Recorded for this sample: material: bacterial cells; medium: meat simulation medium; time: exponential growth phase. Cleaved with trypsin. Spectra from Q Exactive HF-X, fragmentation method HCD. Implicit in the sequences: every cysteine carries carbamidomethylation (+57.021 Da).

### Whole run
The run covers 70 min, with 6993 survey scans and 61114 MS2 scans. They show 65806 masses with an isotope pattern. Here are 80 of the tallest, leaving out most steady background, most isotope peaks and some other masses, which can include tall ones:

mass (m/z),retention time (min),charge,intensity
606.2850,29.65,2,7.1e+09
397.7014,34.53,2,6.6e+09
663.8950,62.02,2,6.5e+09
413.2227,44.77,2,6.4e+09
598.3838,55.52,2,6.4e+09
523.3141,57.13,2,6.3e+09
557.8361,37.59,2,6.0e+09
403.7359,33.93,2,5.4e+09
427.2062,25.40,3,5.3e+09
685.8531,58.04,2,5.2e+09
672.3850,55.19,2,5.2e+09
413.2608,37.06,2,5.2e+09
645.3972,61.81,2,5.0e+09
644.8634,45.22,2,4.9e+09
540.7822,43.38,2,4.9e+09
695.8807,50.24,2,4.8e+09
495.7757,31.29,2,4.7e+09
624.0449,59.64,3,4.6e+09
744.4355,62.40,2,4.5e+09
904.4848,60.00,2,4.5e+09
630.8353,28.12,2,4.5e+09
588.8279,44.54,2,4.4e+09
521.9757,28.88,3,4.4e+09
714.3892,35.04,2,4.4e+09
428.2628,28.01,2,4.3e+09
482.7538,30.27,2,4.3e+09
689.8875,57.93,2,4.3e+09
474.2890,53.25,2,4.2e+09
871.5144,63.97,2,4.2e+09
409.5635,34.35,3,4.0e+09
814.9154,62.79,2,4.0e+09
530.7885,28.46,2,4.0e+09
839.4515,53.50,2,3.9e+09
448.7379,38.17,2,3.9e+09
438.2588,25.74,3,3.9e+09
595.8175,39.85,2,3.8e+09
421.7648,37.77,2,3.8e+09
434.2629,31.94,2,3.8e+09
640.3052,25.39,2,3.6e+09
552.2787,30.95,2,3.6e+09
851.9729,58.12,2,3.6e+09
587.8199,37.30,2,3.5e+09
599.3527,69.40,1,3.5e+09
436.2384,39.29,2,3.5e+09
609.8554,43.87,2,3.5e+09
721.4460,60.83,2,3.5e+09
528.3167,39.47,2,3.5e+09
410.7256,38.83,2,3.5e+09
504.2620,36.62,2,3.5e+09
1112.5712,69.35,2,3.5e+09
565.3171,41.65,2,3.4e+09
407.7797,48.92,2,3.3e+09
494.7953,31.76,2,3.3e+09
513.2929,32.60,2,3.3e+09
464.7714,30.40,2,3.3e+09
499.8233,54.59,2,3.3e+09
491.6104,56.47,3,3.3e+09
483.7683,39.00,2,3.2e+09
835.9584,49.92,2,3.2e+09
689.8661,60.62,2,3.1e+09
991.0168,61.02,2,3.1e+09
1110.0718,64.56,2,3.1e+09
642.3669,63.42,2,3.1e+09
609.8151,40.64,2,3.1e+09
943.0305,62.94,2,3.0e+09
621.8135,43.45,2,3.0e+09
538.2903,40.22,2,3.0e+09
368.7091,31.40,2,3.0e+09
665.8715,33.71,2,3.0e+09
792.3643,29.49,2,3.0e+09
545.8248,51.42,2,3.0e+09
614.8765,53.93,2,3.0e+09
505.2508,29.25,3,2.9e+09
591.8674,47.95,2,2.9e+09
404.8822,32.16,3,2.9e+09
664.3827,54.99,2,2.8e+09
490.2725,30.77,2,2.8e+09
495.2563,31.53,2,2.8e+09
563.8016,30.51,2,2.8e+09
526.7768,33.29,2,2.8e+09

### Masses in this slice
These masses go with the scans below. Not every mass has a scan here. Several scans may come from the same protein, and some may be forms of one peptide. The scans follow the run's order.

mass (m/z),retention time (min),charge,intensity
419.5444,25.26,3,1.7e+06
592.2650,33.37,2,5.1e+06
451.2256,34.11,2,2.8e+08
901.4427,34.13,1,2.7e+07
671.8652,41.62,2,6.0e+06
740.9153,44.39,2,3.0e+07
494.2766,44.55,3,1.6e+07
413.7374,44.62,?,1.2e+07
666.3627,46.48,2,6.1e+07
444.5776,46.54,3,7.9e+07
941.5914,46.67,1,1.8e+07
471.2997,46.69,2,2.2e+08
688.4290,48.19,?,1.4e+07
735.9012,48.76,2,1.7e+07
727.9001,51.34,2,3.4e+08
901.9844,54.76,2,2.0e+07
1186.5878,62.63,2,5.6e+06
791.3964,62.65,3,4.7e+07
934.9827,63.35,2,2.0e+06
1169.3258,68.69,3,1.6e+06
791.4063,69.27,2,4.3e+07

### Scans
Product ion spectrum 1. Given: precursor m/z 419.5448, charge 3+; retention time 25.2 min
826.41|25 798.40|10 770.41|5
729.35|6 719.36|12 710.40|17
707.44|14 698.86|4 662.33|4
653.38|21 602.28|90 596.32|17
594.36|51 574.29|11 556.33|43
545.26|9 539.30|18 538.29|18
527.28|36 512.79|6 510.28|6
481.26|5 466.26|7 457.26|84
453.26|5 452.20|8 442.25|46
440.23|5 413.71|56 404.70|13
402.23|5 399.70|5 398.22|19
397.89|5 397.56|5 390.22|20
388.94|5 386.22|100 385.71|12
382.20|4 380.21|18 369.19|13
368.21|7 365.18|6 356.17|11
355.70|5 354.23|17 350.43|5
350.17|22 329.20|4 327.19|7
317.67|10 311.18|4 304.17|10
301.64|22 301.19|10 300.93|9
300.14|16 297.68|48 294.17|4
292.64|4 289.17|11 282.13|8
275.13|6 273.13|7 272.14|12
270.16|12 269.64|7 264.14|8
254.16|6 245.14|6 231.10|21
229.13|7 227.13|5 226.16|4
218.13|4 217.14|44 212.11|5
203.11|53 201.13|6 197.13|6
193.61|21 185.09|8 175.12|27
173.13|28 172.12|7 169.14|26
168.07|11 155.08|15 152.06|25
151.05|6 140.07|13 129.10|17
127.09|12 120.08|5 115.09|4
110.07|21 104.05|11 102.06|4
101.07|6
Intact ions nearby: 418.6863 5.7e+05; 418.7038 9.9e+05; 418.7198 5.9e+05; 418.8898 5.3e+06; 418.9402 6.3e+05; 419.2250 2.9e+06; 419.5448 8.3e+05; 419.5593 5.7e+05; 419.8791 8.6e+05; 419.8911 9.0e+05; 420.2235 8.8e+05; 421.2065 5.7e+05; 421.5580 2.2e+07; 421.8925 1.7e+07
Suggested sequence: TESLPW[+15.9949]HSAGR
Probability: 75%
Runners-up: nothing close
Interpreted peaks: 102.06 is immonium E; 110.07 is immonium H; 175.12 is y1; 203.11 is a2; 231.10 is b2; 264.14 is y5²⁺; 356.17 is y6-H2O²⁺; 365.18 is y6²⁺; 390.22 is y4; 404.70 is y7-H2O²⁺; 413.71 is y7²⁺; 527.28 is y5; 729.35 is y6; 826.41 is y7

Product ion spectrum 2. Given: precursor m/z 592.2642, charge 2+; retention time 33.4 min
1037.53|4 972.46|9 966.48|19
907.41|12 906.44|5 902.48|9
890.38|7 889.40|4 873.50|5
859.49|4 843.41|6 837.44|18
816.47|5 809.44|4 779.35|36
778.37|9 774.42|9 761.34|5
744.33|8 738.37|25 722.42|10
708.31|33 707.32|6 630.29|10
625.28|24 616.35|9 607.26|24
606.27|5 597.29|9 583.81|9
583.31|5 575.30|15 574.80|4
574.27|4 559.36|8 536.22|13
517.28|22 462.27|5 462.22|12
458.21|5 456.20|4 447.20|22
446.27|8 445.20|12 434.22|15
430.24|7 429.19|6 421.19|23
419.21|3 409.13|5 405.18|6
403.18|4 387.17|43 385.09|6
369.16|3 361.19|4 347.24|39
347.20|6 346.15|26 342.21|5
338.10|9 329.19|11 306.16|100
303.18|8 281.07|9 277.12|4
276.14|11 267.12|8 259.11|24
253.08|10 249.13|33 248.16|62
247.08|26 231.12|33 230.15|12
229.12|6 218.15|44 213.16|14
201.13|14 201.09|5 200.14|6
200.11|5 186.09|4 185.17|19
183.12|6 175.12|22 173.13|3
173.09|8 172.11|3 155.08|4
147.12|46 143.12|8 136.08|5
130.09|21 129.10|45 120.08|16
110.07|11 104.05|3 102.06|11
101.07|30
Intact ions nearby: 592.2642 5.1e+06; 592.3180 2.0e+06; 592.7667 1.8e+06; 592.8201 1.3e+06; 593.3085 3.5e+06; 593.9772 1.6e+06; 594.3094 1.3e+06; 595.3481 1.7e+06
Suggested sequence: EFQATADN[+0.9840]MR
Probability: 99%
Runners-up: nothing close
Interpreted peaks: 101.07 is immonium Q; 102.06 is a1; 104.05 is immonium M; 120.08 is immonium F; 175.12 is y1; 249.13 is a2; 259.11 is b2-H2O; 277.12 is b2; 306.16 is y2; 346.15 is y6-NH3²⁺; 387.17 is b3-H2O; 403.18 is y3-H2O; 405.18 is b3; 421.19 is y3; 445.20 is y8-H2O²⁺; 458.21 is b4-H2O; 536.22 is y4; 607.26 is y5; 708.31 is y6; 761.34 is y7-H2O; 779.35 is y7; 889.40 is y8-H2O; 890.38 is y8-NH3; 907.41 is y8

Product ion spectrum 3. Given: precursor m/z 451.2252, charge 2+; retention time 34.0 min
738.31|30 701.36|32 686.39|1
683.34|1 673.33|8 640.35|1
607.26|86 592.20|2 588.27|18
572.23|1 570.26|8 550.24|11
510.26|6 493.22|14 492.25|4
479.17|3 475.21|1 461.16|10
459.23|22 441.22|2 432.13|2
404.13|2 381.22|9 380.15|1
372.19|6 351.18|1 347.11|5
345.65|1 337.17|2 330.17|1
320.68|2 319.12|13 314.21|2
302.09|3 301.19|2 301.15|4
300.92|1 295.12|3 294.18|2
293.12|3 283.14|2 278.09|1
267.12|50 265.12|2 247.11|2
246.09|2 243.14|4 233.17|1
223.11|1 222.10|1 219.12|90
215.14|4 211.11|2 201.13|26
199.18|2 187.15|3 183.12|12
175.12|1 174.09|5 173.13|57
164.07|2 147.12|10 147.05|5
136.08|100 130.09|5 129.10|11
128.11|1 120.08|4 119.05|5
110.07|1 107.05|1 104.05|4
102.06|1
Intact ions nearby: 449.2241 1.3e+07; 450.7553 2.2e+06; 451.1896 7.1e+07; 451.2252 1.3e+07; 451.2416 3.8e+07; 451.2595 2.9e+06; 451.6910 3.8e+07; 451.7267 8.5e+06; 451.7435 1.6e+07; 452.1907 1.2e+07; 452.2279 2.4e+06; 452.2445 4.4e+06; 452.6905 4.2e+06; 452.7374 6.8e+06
Suggested sequence: EVYESFK
Probability: 98%
Runners-up: nothing close
Interpreted peaks: 102.06 is a1; 120.08 is immonium F; 129.10 is y1-H2O; 130.09 is y1-NH3; 136.08 is immonium Y; 147.12 is y1; 201.13 is a2; 211.11 is b2-H2O; 294.18 is y2; 337.17 is y5²⁺; 380.15 is internal YES; 381.22 is y3; 492.25 is y4-H2O; 510.26 is y4; 673.33 is y5

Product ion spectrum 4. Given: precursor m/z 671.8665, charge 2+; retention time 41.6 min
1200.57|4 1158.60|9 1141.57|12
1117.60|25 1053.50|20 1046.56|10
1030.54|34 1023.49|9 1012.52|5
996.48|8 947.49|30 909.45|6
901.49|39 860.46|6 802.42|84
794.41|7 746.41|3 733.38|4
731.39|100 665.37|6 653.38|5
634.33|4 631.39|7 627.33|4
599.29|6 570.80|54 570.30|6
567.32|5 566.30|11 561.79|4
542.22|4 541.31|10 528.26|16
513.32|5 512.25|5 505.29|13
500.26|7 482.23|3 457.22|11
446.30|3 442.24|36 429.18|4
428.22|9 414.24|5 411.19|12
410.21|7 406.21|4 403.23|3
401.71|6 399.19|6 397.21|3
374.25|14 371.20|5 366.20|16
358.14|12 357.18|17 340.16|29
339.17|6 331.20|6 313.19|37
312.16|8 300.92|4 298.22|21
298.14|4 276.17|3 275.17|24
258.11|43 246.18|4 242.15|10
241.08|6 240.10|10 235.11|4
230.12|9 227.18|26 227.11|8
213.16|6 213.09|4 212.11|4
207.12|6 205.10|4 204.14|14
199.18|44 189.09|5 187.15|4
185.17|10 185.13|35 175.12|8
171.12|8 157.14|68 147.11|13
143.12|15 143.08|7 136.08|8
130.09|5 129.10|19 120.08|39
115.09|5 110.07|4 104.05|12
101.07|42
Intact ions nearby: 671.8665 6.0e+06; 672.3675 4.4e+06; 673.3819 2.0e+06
Suggested sequence: AIQEVAPEMVAGK
Probability: 99%
Runners-up: nothing close
Interpreted peaks: 101.07 is immonium Q; 104.05 is immonium M; 129.10 is y1-H2O; 130.09 is y1-NH3; 143.12 is internal VA-CO; 147.11 is y1; 157.14 is a2; 171.12 is internal VA; 185.13 is b2; 204.14 is y2; 227.11 is internal PE; 230.12 is internal QE-CO; 240.10 is internal QE-H2O; 242.15 is internal IQ; 258.11 is internal QE; 275.17 is y3; 298.14 is internal APE; 313.19 is b3; 339.17 is internal QEV-H2O; 357.18 is internal QEV; 358.14 is internal PEM; 366.20 is y7²⁺; 374.25 is y4; 397.21 is internal EVAP; 401.71 is y8²⁺; 414.24 is a4; 428.22 is internal QEVA; 429.18 is internal APEM; 442.24 is b4; 457.22 is internal PEMV; 505.29 is y5; 528.26 is internal PEMVA; 541.31 is b5; 570.80 is y11-H2O²⁺; 634.33 is y6; 731.39 is y7; 802.42 is y8; 901.49 is y9; 1012.52 is y10-H2O; 1030.54 is y10; 1141.57 is y11-NH3; 1158.60 is y11

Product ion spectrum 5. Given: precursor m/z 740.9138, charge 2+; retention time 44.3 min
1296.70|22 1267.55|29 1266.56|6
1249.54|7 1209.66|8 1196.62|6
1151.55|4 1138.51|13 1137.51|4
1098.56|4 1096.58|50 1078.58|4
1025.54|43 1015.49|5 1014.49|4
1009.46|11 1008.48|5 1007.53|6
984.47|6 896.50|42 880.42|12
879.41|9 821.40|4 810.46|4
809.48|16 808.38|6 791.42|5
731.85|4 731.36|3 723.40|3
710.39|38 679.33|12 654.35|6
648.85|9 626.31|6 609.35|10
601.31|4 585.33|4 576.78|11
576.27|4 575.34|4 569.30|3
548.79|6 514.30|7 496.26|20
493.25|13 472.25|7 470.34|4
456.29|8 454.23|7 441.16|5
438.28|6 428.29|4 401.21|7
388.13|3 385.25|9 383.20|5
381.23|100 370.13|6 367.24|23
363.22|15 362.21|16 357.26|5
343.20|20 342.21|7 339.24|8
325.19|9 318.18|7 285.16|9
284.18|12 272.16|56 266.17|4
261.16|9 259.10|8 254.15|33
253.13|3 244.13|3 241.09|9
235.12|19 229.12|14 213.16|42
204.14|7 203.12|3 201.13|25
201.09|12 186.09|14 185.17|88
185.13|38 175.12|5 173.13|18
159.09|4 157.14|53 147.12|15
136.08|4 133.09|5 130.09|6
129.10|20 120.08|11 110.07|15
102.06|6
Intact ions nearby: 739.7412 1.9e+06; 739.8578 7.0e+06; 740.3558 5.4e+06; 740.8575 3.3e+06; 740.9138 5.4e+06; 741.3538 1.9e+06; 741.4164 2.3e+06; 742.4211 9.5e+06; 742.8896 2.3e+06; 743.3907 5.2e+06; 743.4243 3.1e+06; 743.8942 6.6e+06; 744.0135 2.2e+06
Suggested sequence: AISLAESVTIDPHK
Probability: 99%
Runners-up: nothing close
Interpreted peaks: 102.06 is immonium E; 110.07 is immonium H; 129.10 is y1-H2O; 130.09 is y1-NH3; 147.12 is y1; 157.14 is a2; 173.13 is internal IS-CO; 185.13 is b2; 201.09 is internal AE; 201.13 is internal IS; 229.12 is internal ID; 235.12 is internal PH; 254.15 is b3-H2O; 266.17 is y2-H2O; 272.16 is b3; 284.18 is y2; 357.26 is a4; 363.22 is y3-H2O; 367.24 is b4-H2O; 381.23 is y3; 385.25 is b4; 428.29 is a5; 438.28 is b5-H2O; 456.29 is b5; 496.26 is y4; 548.79 is y10²⁺; 585.33 is b6; 609.35 is y5; 648.85 is y12²⁺; 654.35 is b7-H2O; 710.39 is y6; 896.50 is y8; 1007.53 is y9-H2O; 1025.54 is y9; 1078.58 is y10-H2O; 1096.58 is y10; 1209.66 is y11; 1296.70 is y12
Probably co-isolated: LVEEEAEWMTNK (2+, m/z 739.85): 213.16 is b2; 261.16 is y2; 342.21 is b3; 362.21 is y3; 493.25 is y4; 679.33 is y5; 808.38 is y6; 879.41 is y7; 1137.51 is y9; 1266.56 is y10

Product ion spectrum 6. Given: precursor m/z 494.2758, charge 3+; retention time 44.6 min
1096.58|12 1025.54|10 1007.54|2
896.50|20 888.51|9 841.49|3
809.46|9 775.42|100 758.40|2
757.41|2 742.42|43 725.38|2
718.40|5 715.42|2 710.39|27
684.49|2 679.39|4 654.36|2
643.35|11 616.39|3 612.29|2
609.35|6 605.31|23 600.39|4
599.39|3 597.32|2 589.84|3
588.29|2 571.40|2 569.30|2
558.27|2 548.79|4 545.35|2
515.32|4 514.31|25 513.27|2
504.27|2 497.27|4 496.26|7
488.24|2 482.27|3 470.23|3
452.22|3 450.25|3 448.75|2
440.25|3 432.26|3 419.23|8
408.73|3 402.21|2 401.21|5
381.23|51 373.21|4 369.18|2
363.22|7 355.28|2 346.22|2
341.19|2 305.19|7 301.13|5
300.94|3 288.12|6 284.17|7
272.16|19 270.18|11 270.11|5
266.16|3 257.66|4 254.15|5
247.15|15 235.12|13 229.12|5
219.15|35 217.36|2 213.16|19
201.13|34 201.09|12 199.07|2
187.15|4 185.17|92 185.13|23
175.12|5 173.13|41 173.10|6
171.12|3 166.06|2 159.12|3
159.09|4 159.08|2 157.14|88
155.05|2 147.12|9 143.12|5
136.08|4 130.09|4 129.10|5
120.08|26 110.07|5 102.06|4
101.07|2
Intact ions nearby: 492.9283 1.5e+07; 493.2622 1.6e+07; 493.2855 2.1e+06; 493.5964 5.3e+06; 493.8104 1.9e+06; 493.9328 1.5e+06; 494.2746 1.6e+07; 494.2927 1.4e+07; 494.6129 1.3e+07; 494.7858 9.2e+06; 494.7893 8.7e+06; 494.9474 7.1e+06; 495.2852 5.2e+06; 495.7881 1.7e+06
Same neutral mass as scan 5, in a different charge state and at about the same time. Shared peaks include scan 5's y3, y4, y5, y6, y8, y9, y10 and y10²⁺.
Suggested sequence: AISLAESVTIDPHK
Probability: 90%
Runners-up: nothing close
Interpreted peaks: 102.06 is immonium E; 110.07 is immonium H; 129.10 is y1-H2O; 130.09 is y1-NH3; 147.12 is y1; 157.14 is a2; 185.13 is b2; 254.15 is b3-H2O; 266.16 is y2-H2O; 270.11 is internal AES-H2O; 272.16 is b3; 284.17 is y2; 288.12 is internal AES; 363.22 is y3-H2O; 381.23 is y3; 401.21 is internal SLAE; 448.75 is y8²⁺; 496.26 is y4; 504.27 is y9-H2O²⁺; 513.27 is y9²⁺; 548.79 is y10²⁺; 609.35 is y5; 654.36 is b7-H2O; 710.39 is y6; 809.46 is y7; 896.50 is y8; 1007.54 is y9-H2O; 1025.54 is y9; 1096.58 is y10
Probably co-isolated: FVVEPLER (2+, m/z 494.78): 175.12 is y1; 247.15 is b2; 346.22 is b3; 514.31 is y4; 643.35 is y5; 742.42 is y6; 841.49 is y7

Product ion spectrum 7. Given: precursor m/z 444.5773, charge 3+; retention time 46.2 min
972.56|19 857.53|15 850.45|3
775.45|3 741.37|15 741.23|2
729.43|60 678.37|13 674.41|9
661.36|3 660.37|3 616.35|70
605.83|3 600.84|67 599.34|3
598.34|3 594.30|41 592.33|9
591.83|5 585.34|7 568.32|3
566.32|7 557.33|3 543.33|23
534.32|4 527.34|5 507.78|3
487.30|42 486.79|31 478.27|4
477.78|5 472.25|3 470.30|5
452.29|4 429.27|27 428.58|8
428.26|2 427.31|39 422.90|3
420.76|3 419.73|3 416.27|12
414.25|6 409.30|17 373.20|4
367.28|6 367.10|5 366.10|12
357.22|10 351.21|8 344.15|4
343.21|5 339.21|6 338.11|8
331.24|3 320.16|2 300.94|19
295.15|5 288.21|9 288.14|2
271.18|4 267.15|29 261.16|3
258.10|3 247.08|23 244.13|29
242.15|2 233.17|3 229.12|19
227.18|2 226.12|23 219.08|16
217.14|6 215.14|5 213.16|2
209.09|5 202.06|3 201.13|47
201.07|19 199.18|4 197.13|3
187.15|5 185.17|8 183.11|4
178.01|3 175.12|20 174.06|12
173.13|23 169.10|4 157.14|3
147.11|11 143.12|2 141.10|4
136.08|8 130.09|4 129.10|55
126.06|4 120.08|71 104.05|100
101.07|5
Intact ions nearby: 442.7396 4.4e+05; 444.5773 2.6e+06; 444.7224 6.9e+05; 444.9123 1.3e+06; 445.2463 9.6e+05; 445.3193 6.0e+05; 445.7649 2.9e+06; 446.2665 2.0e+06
Suggested sequence: MDIDKLEAQIR
Probability: 99%
Runners-up: nothing close
Interpreted peaks: 101.07 is immonium Q; 104.05 is immonium M; 175.12 is y1; 201.13 is internal DI-CO; 219.08 is a2; 229.12 is internal DI; 242.15 is internal QI; 244.13 is internal DK; 247.08 is b2; 271.18 is y2-NH3; 288.21 is y2; 344.15 is internal DID; 357.22 is internal IDK; 416.27 is y3; 420.76 is y7-NH3²⁺; 429.27 is y7²⁺; 470.30 is internal IDKL; 472.25 is internal DIDK; 477.78 is y8-H2O²⁺; 478.27 is y8-NH3²⁺; 486.79 is y8²⁺; 487.30 is y4; 534.32 is y9-H2O²⁺; 543.33 is y9²⁺; 591.83 is y10-H2O²⁺; 592.33 is y10-NH3²⁺; 598.34 is y5-H2O; 600.84 is y10²⁺; 616.35 is y5; 729.43 is y6; 857.53 is y7; 972.56 is y8

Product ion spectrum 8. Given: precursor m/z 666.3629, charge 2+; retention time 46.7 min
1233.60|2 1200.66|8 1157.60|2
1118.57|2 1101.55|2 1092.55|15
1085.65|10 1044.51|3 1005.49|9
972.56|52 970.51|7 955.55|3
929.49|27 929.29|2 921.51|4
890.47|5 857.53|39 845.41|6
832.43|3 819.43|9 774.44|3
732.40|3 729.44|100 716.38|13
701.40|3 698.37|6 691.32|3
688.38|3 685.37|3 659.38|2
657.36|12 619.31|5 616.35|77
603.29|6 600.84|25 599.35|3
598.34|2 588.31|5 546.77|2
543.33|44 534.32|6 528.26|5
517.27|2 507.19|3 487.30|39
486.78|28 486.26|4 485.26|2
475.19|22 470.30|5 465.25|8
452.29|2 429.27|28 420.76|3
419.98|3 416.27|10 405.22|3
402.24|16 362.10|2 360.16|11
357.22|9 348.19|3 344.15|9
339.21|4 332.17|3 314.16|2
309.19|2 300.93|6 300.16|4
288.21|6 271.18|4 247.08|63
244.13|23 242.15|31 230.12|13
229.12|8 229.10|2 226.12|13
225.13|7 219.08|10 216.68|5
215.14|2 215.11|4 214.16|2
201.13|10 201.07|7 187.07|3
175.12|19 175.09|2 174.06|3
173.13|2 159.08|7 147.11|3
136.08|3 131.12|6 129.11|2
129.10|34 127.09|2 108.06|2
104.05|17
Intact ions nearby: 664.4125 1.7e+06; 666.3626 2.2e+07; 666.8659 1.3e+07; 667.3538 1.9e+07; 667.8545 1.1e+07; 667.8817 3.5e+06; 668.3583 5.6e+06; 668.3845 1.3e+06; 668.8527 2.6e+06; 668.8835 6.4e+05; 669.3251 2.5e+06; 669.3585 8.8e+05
The same neutral mass as scan 7, in a different charge state and at about the same time. Shared peaks include scan 7's y5, y6, y7, y7²⁺, y8, y8²⁺, y9²⁺ and y10²⁺.
Suggested sequence: MDIDKLEAQIR
Probability: 99%
Runners-up: nothing close
Interpreted peaks: 104.05 is immonium M; 129.11 is immonium R; 175.12 is y1; 201.13 is internal DI-CO; 219.08 is a2; 229.12 is internal DI; 244.13 is internal DK; 247.08 is b2; 271.18 is y2-NH3; 288.21 is y2; 332.17 is a3; 344.15 is internal DID; 357.22 is internal IDK; 360.16 is b3; 416.27 is y3; 420.76 is y7-NH3²⁺; 429.27 is y7²⁺; 470.30 is internal IDKL; 475.19 is b4; 486.78 is y8²⁺; 487.30 is y4; 534.32 is y9-H2O²⁺; 543.33 is y9²⁺; 598.34 is y5-H2O; 600.84 is y10²⁺; 603.29 is b5; 616.35 is y5; 657.36 is p-H2O²⁺; 688.38 is a6; 698.37 is b6-H2O; 716.38 is b6; 729.44 is y6; 845.41 is b7; 857.53 is y7; 972.56 is y8; 1044.51 is b9; 1085.65 is y9; 1157.60 is b10
Probably co-isolated: IQYPMIADPTGK (2+, m/z 667.35): 147.11 is y1; 242.15 is b2; 402.24 is y4; 405.22 is b3; 517.27 is y5; 588.31 is y6; 701.40 is y7; 832.43 is y8; 929.49 is y9; 1092.55 is y10

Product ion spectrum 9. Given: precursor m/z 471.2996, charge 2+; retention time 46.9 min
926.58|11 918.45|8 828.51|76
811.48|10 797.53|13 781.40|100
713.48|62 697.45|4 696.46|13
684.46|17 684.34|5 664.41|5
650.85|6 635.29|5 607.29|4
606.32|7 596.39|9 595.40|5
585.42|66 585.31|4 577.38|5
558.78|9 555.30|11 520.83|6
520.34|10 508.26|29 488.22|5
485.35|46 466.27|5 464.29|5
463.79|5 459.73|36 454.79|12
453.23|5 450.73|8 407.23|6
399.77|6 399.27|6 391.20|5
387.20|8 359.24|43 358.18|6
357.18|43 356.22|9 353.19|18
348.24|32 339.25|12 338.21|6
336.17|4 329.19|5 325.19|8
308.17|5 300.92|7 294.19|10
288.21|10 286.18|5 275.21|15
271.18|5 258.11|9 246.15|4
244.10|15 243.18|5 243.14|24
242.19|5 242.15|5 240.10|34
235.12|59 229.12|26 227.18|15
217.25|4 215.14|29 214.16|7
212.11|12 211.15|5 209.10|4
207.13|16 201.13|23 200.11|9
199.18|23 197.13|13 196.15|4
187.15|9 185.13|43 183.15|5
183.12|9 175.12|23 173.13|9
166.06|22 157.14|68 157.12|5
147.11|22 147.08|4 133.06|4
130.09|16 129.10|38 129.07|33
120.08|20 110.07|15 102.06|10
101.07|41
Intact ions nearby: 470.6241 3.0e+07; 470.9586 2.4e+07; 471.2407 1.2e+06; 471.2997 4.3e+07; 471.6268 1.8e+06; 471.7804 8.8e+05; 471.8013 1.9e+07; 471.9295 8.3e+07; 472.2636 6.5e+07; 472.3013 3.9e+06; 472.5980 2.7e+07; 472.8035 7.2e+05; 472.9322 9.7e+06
Suggested sequence: IDQIIALR
Probability: 99%
Runners-up: nothing close
Interpreted peaks: 101.07 is immonium Q; 175.12 is y1; 201.13 is a2; 229.12 is b2; 271.18 is y2-NH3; 288.21 is y2; 329.19 is a3; 357.18 is b3; 359.24 is y3; 585.42 is y5; 696.46 is y6-NH3; 713.48 is y6; 811.48 is y7-NH3; 828.51 is y7

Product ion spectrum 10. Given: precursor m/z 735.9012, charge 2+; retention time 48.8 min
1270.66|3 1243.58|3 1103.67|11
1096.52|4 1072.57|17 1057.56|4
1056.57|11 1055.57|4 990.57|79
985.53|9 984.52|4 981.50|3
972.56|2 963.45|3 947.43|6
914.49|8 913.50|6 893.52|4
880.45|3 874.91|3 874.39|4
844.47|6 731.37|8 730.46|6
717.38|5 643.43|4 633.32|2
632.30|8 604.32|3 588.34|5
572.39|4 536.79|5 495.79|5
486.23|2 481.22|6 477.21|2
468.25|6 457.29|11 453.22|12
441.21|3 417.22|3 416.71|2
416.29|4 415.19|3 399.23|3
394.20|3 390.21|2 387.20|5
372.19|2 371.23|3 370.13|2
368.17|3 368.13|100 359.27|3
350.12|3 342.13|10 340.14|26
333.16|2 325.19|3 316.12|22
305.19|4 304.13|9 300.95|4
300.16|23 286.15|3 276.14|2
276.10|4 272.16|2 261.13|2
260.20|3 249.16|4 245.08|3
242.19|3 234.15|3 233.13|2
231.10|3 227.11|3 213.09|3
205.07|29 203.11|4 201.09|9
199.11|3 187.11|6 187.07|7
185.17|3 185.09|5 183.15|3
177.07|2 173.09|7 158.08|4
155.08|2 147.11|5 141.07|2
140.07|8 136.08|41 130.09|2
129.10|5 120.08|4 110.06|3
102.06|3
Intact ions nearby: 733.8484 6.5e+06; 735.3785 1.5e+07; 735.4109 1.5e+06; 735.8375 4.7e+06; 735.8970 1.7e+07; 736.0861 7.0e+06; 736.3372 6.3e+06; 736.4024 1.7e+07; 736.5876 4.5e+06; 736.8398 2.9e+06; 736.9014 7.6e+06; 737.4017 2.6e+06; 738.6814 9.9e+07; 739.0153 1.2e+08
Suggested sequence: M[+15.9949]GYIPYSAGGVVIK
Probability: 98%
Runners-up: nothing close
Interpreted peaks: 129.10 is y1-H2O; 130.09 is y1-NH3; 136.08 is immonium Y; 141.07 is b2-CH4SO; 147.11 is y1; 177.07 is a2; 205.07 is b2; 233.13 is internal PY-CO; 242.19 is y2-H2O; 260.20 is y2; 261.13 is internal PY; 304.13 is b3-CH4SO; 340.14 is a3; 350.12 is b3-H2O; 359.27 is y3; 368.13 is b3; 453.22 is a4; 481.22 is b4; 495.79 is y10²⁺; 572.39 is y6; 643.43 is y7; 730.46 is y8; 893.52 is y9; 972.56 is y10-H2O; 990.57 is y10; 1103.67 is y11
Probably co-isolated: AEDVAAGFQIYASK (2+, m/z 735.38): 201.09 is b2; 234.15 is y2; 305.19 is y3; 316.12 is b3; 415.19 is b4; 468.25 is y4; 486.23 is b5; 984.52 is y9; 1055.57 is y10

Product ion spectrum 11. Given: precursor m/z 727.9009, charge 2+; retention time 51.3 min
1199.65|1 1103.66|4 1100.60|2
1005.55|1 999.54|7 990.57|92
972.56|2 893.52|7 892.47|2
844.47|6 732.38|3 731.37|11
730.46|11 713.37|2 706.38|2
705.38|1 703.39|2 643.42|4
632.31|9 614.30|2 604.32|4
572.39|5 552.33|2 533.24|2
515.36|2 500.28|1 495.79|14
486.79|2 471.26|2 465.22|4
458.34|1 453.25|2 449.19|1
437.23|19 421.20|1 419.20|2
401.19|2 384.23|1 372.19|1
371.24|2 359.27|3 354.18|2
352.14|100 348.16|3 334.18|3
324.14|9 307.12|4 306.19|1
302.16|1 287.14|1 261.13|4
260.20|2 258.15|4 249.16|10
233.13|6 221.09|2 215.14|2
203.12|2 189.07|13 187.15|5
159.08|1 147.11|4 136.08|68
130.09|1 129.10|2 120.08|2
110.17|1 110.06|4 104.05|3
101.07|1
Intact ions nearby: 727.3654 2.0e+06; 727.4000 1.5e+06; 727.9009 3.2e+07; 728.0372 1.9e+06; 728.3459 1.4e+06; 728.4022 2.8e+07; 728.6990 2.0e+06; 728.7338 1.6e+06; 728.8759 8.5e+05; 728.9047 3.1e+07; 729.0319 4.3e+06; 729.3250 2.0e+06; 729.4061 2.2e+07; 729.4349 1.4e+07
Against scan 10, the neutral mass is about 16.00 Da lighter. Recurring here: that scan's y3, y6, y7, y8, y9, y10, y10²⁺ and y11. Moved by the same mass: that scan's b2 to 189.07, b3 to 352.14, b4 to 465.22.
Suggested sequence: MGYIPYSAGGVVIK
Probability: 99%
Runners-up: nothing close
Interpreted peaks: 104.05 is immonium M; 129.10 is y1-H2O; 130.09 is y1-NH3; 136.08 is immonium Y; 147.11 is y1; 159.08 is internal SA; 189.07 is b2; 221.09 is internal GY; 233.13 is internal PY-CO; 260.20 is y2; 261.13 is internal PY; 324.14 is a3; 334.18 is internal GYI; 348.16 is internal PYS; 352.14 is b3; 359.27 is y3; 419.20 is internal PYSA; 437.23 is a4; 458.34 is y4; 465.22 is b4; 486.79 is y10-H2O²⁺; 495.79 is y10²⁺; 515.36 is y5; 533.24 is internal PYSAGG; 552.33 is y11²⁺; 572.39 is y6; 643.42 is y7; 730.46 is y8; 893.52 is y9; 972.56 is y10-H2O; 990.57 is y10; 1103.66 is y11

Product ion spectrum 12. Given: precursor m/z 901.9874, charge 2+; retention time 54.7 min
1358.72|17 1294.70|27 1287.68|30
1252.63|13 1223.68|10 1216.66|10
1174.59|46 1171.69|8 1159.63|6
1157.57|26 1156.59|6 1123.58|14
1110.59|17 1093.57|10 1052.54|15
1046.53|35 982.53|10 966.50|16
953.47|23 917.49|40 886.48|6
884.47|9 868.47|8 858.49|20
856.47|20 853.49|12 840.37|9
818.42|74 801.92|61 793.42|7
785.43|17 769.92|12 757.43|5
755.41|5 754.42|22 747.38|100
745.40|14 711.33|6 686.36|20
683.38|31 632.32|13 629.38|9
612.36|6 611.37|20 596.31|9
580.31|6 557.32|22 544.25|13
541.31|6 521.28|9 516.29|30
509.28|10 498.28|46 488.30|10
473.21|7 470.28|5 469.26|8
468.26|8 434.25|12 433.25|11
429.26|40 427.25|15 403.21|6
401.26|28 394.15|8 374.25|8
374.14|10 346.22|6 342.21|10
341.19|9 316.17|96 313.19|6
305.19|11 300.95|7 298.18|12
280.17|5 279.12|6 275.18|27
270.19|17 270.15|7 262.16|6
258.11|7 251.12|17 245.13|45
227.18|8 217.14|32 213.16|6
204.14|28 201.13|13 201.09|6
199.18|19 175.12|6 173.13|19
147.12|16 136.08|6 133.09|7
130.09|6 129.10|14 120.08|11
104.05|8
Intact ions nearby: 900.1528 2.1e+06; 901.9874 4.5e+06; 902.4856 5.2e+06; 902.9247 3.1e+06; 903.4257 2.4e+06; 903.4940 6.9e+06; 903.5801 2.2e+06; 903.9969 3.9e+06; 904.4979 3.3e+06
Against scan 4, this peptide measures about 460.24 Da heavier. Shared peaks include scan 4's y1, y2, y3 and y4.
Suggested sequence: SLPFAIQEVAPEM[+15.9949]VAGK
Probability: 99%
Runners-up: nothing close
Interpreted peaks: 104.05 is immonium M; 120.08 is immonium F; 129.10 is y1-H2O; 130.09 is y1-NH3; 147.12 is y1; 173.13 is a2; 201.13 is b2; 204.14 is y2; 217.14 is internal PF-CO; 245.13 is internal PF; 258.11 is internal QE; 270.19 is a3; 275.18 is y3; 280.17 is b3-H2O; 298.18 is b3; 313.19 is internal AIQ; 316.17 is internal PFA; 374.14 is internal PEM[+15.9949]; 374.25 is y4; 429.26 is internal LPFA; 473.21 is internal PEM[+15.9949]V; 488.30 is a5; 498.28 is b5-H2O; 516.29 is b5; 521.28 is y5; 544.25 is internal PEM[+15.9949]VA; 557.32 is internal PFAIQ; 611.37 is b6-H2O; 629.38 is b6; 632.32 is y6-H2O; 683.38 is y7-CH4SO; 686.36 is internal PFAIQE; 747.38 is y7; 754.42 is y8-CH4SO; 757.43 is b7; 769.92 is y15-CH4SO²⁺; 793.42 is y15-NH3²⁺; 801.92 is y15²⁺; 818.42 is y8; 853.49 is y9-CH4SO; 868.47 is b8-H2O; 886.48 is b8; 917.49 is y9; 982.53 is y10-CH4SO; 1046.53 is y10; 1110.59 is y11-CH4SO; 1156.59 is y11-H2O; 1157.57 is y11-NH3; 1174.59 is y11; 1223.68 is y12-CH4SO; 1287.68 is y12; 1358.72 is y13
Probably co-isolated: MFDSAEAVIEDSYAAGK (2+, m/z 902.42): 279.12 is b2; 346.22 is y4; 394.15 is b3; 509.28 is y5; 596.31 is y6; 953.47 is y9; 1052.54 is y10; 1123.58 is y11; 1252.63 is y12

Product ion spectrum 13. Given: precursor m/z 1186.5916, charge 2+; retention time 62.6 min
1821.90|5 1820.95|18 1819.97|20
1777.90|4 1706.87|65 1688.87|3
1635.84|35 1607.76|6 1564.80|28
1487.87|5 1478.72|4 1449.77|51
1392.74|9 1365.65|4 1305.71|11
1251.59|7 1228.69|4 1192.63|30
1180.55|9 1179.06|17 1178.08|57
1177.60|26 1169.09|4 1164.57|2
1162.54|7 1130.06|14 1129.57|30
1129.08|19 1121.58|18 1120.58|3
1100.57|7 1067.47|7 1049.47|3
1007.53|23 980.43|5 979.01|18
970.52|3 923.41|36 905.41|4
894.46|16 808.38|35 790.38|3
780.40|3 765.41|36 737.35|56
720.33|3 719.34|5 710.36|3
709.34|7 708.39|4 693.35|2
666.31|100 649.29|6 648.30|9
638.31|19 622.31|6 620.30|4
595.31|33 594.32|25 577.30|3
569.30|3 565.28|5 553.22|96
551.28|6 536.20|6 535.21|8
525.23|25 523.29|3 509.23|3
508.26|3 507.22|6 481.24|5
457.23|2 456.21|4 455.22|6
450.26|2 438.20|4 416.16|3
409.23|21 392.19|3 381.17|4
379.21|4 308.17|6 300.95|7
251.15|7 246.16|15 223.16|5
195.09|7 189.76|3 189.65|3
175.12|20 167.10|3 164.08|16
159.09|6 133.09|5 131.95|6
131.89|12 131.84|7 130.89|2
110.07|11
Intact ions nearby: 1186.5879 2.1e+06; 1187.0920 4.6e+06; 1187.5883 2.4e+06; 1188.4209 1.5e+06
Suggested sequence: N[+0.9840]GWGHIAADGSIANLEGLWYAR
Probability: 98%
Runners-up: nothing close
Interpreted peaks: 110.07 is immonium H; 159.09 is immonium W; 167.10 is internal GH-CO; 175.12 is y1; 195.09 is internal GH; 223.16 is internal HI-CO; 246.16 is y2; 251.15 is internal HI; 308.17 is internal GHI; 379.21 is internal GHIA; 381.17 is internal WGH; 392.19 is y3-NH3; 409.23 is y3; 416.16 is b4; 525.23 is b11-H2O²⁺; 535.21 is b5-H2O; 536.20 is b5-NH3; 553.22 is b5; 595.31 is y4; 638.31 is a6; 648.30 is b6-H2O; 649.29 is b6-NH3; 666.31 is b6; 708.39 is y5; 719.34 is b7-H2O; 737.35 is b7; 765.41 is y6; 790.38 is b8-H2O; 808.38 is b8; 894.46 is y7; 905.41 is b9-H2O; 923.41 is b9; 979.01 is y18²⁺; 980.43 is b10; 1049.47 is b11-H2O; 1067.47 is b11; 1100.57 is y20²⁺; 1121.58 is y9; 1129.08 is y21²⁺; 1162.54 is b12-H2O; 1178.08 is p-NH3²⁺; 1180.55 is b12; 1192.63 is y10; 1251.59 is b13; 1305.71 is y11; 1392.74 is y12; 1449.77 is y13; 1478.72 is b15; 1564.80 is y14; 1607.76 is b16; 1635.84 is y15; 1688.87 is y16-H2O; 1706.87 is y16; 1819.97 is y17

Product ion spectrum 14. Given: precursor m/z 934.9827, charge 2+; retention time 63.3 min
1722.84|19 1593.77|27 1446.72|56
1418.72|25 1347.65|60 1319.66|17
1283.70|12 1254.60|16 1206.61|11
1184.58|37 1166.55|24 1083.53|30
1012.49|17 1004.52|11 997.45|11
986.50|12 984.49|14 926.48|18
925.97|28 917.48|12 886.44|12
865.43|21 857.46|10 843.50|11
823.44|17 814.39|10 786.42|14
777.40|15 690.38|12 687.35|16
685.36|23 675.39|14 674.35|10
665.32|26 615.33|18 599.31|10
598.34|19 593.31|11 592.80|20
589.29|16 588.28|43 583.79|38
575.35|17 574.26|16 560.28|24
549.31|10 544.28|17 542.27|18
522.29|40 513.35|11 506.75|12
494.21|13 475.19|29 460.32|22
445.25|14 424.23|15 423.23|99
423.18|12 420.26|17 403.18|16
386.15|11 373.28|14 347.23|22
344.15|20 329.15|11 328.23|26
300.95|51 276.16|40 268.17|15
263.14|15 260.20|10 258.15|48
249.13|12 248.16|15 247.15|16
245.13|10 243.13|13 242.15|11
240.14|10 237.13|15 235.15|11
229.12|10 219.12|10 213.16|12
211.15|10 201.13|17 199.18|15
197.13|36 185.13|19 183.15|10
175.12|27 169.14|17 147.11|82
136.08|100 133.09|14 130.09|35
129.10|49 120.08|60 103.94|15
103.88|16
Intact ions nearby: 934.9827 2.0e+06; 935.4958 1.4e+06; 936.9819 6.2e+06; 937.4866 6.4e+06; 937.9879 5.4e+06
Suggested sequence: MRDVISYFATYVFEK
Probability: 99%
Runners-up: nothing close
Interpreted peaks: 120.08 is immonium F; 129.10 is y1-H2O; 130.09 is y1-NH3; 136.08 is immonium Y; 147.11 is y1; 201.13 is internal IS; 213.16 is internal VI; 247.15 is internal VF; 258.15 is y2-H2O; 263.14 is internal YV; 276.16 is y2; 386.15 is b3-NH3; 403.18 is b3; 423.23 is y3; 506.75 is b8²⁺; 522.29 is y4; 542.27 is b9²⁺; 583.79 is b10-H2O²⁺; 592.80 is b10²⁺; 615.33 is b5; 665.32 is b11-H2O²⁺; 685.36 is y5; 786.42 is y6; 857.46 is y7; 865.43 is b7; 925.97 is p-H2O²⁺; 986.50 is y8-H2O; 1004.52 is y8; 1012.49 is b8; 1083.53 is b9; 1166.55 is b10-H2O; 1184.58 is b10; 1254.60 is y10; 1347.65 is b11; 1418.72 is a12; 1446.72 is b12; 1593.77 is b13; 1722.84 is b14

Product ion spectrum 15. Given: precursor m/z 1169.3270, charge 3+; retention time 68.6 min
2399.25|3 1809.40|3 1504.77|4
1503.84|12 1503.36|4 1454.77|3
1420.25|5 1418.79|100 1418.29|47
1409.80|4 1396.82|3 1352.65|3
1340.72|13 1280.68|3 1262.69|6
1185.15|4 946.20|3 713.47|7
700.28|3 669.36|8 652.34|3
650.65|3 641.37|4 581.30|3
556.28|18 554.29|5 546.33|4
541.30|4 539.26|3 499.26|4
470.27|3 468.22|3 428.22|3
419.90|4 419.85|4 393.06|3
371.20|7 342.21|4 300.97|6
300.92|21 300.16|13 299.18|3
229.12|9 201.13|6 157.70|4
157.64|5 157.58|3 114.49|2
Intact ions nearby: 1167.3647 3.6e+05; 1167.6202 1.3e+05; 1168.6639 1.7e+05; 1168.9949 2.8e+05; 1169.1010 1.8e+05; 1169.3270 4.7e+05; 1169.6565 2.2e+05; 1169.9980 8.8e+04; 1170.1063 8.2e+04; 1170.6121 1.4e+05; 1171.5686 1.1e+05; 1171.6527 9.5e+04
Suggested sequence: DLAAQGIPTLGVVGVVGSTEEGQIDRIDQIIALR at M+2
Probability: 60%
Runners-up: nothing close
Interpreted peaks: 201.13 is a2; 229.12 is b2; 299.18 is internal QGI; 300.16 is b3; 342.21 is y3-NH3; 371.20 is b4; 428.22 is internal EGQI; 470.27 is internal IDQI; 499.26 is b5; 539.26 is b6-NH3; 556.28 is b6; 641.37 is a7; 652.34 is b7-NH3; 669.36 is b7; 713.47 is y6; 1262.69 is y24²⁺; 1409.80 is y27-NH3²⁺; 1418.29 is y27²⁺; 1418.79 is y27²⁺ 13C; 1503.36 is y29²⁺

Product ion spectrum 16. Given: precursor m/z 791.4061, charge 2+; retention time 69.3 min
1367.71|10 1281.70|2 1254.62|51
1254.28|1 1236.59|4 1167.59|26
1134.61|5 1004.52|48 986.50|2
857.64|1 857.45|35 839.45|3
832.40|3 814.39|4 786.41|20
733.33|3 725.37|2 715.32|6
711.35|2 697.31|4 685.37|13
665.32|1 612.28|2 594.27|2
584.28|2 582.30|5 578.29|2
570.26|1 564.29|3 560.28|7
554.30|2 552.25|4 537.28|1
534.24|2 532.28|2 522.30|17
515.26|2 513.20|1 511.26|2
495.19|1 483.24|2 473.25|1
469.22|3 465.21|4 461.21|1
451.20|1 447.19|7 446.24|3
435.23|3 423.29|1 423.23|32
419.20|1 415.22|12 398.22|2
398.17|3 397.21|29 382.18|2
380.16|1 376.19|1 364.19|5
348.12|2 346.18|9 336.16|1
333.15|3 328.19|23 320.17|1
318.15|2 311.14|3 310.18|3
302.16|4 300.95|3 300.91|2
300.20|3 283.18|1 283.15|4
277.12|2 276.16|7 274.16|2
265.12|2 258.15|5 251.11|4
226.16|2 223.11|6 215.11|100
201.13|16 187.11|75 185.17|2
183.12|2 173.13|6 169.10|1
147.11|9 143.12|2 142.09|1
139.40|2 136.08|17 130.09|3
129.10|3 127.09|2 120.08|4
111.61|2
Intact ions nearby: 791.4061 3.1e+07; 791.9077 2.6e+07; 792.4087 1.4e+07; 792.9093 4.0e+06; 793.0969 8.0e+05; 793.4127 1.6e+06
Against scan 14, the neutral mass is about 287.15 Da lighter. Recurring here: that scan's y2, y3, y4, y5, y6, y7, y8 and y10.
Suggested sequence: DVISYFATYVFEK
Probability: 99%
Runners-up: nothing close
Interpreted peaks: 120.08 is immonium F; 129.10 is y1-H2O; 130.09 is y1-NH3; 136.08 is immonium Y; 147.11 is y1; 173.13 is internal IS-CO; 183.12 is internal IS-H2O; 187.11 is a2; 201.13 is internal IS; 215.11 is b2; 223.11 is internal SY-CO; 251.11 is internal SY; 258.15 is y2-H2O; 265.12 is internal TY; 276.16 is y2; 277.12 is internal FE; 283.15 is internal YF-CO; 300.20 is a3; 310.18 is b3-H2O; 311.14 is internal YF; 320.17 is internal FAT; 328.19 is b3; 346.18 is internal ISY-H2O; 364.19 is internal ISY; 376.19 is internal VFE; 382.18 is internal YFA; 397.21 is b4-H2O; 415.22 is b4; 423.23 is y3; 435.23 is internal ATYV; 469.22 is internal SYFA; 511.26 is internal ISYF; 522.30 is y4; 560.28 is b5-H2O; 578.29 is b5; 685.37 is y5; 725.37 is b6; 786.41 is y6; 839.45 is y7-H2O; 857.45 is y7; 986.50 is y8-H2O; 1004.52 is y8; 1167.59 is y9; 1254.62 is y10; 1367.71 is y11

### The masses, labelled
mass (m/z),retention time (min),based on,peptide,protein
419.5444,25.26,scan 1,TESLPW[+15.9949]HSAGR (uncertain),"tdc, if the peptide is right"
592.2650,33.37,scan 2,EFQATADN[+0.9840]MR,tdc
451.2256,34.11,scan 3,EVYESFK,tdc
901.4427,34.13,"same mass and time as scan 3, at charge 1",EVYESFK,tdc
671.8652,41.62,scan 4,AIQEVAPEMVAGK,tdc
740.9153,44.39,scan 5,AISLAESVTIDPHK,tdc
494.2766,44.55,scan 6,AISLAESVTIDPHK,tdc
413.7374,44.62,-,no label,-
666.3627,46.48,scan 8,MDIDKLEAQIR,tdc
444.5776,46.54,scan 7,MDIDKLEAQIR,tdc
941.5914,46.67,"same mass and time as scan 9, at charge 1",IDQIIALR,tdc
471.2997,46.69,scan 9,IDQIIALR,tdc
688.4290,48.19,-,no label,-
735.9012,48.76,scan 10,M[+15.9949]GYIPYSAGGVVIK,tdc
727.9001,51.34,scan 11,MGYIPYSAGGVVIK,tdc
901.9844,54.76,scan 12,SLPFAIQEVAPEM[+15.9949]VAGK,tdc
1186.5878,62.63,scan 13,N[+0.9840]GWGHIAADGSIANLEGLWYAR,tdc
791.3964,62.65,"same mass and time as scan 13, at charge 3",N[+0.9840]GWGHIAADGSIANLEGLWYAR,tdc
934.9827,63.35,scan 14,MRDVISYFATYVFEK,tdc
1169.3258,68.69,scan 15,DLAAQGIPTLGVVGVVGSTEEGQIDRIDQIIALR at M+2 (uncertain),"tdc, if the peptide is right"
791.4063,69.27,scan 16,DVISYFATYVFEK,tdc

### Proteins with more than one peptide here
- Scans 2, 3, 4, 5, 6, 7, 8, 9, 10, 11, 12, 13, 14 and 16: 11 peptides of Tyrosine decarboxylase (tdc, A0AAW8R8H0). These scans cover residues 62-71, 148-169, 173-189, 268-278, 305-312, 371-405 and 409-423 of its 620 residues. Scans 1 and 15 may belong here too.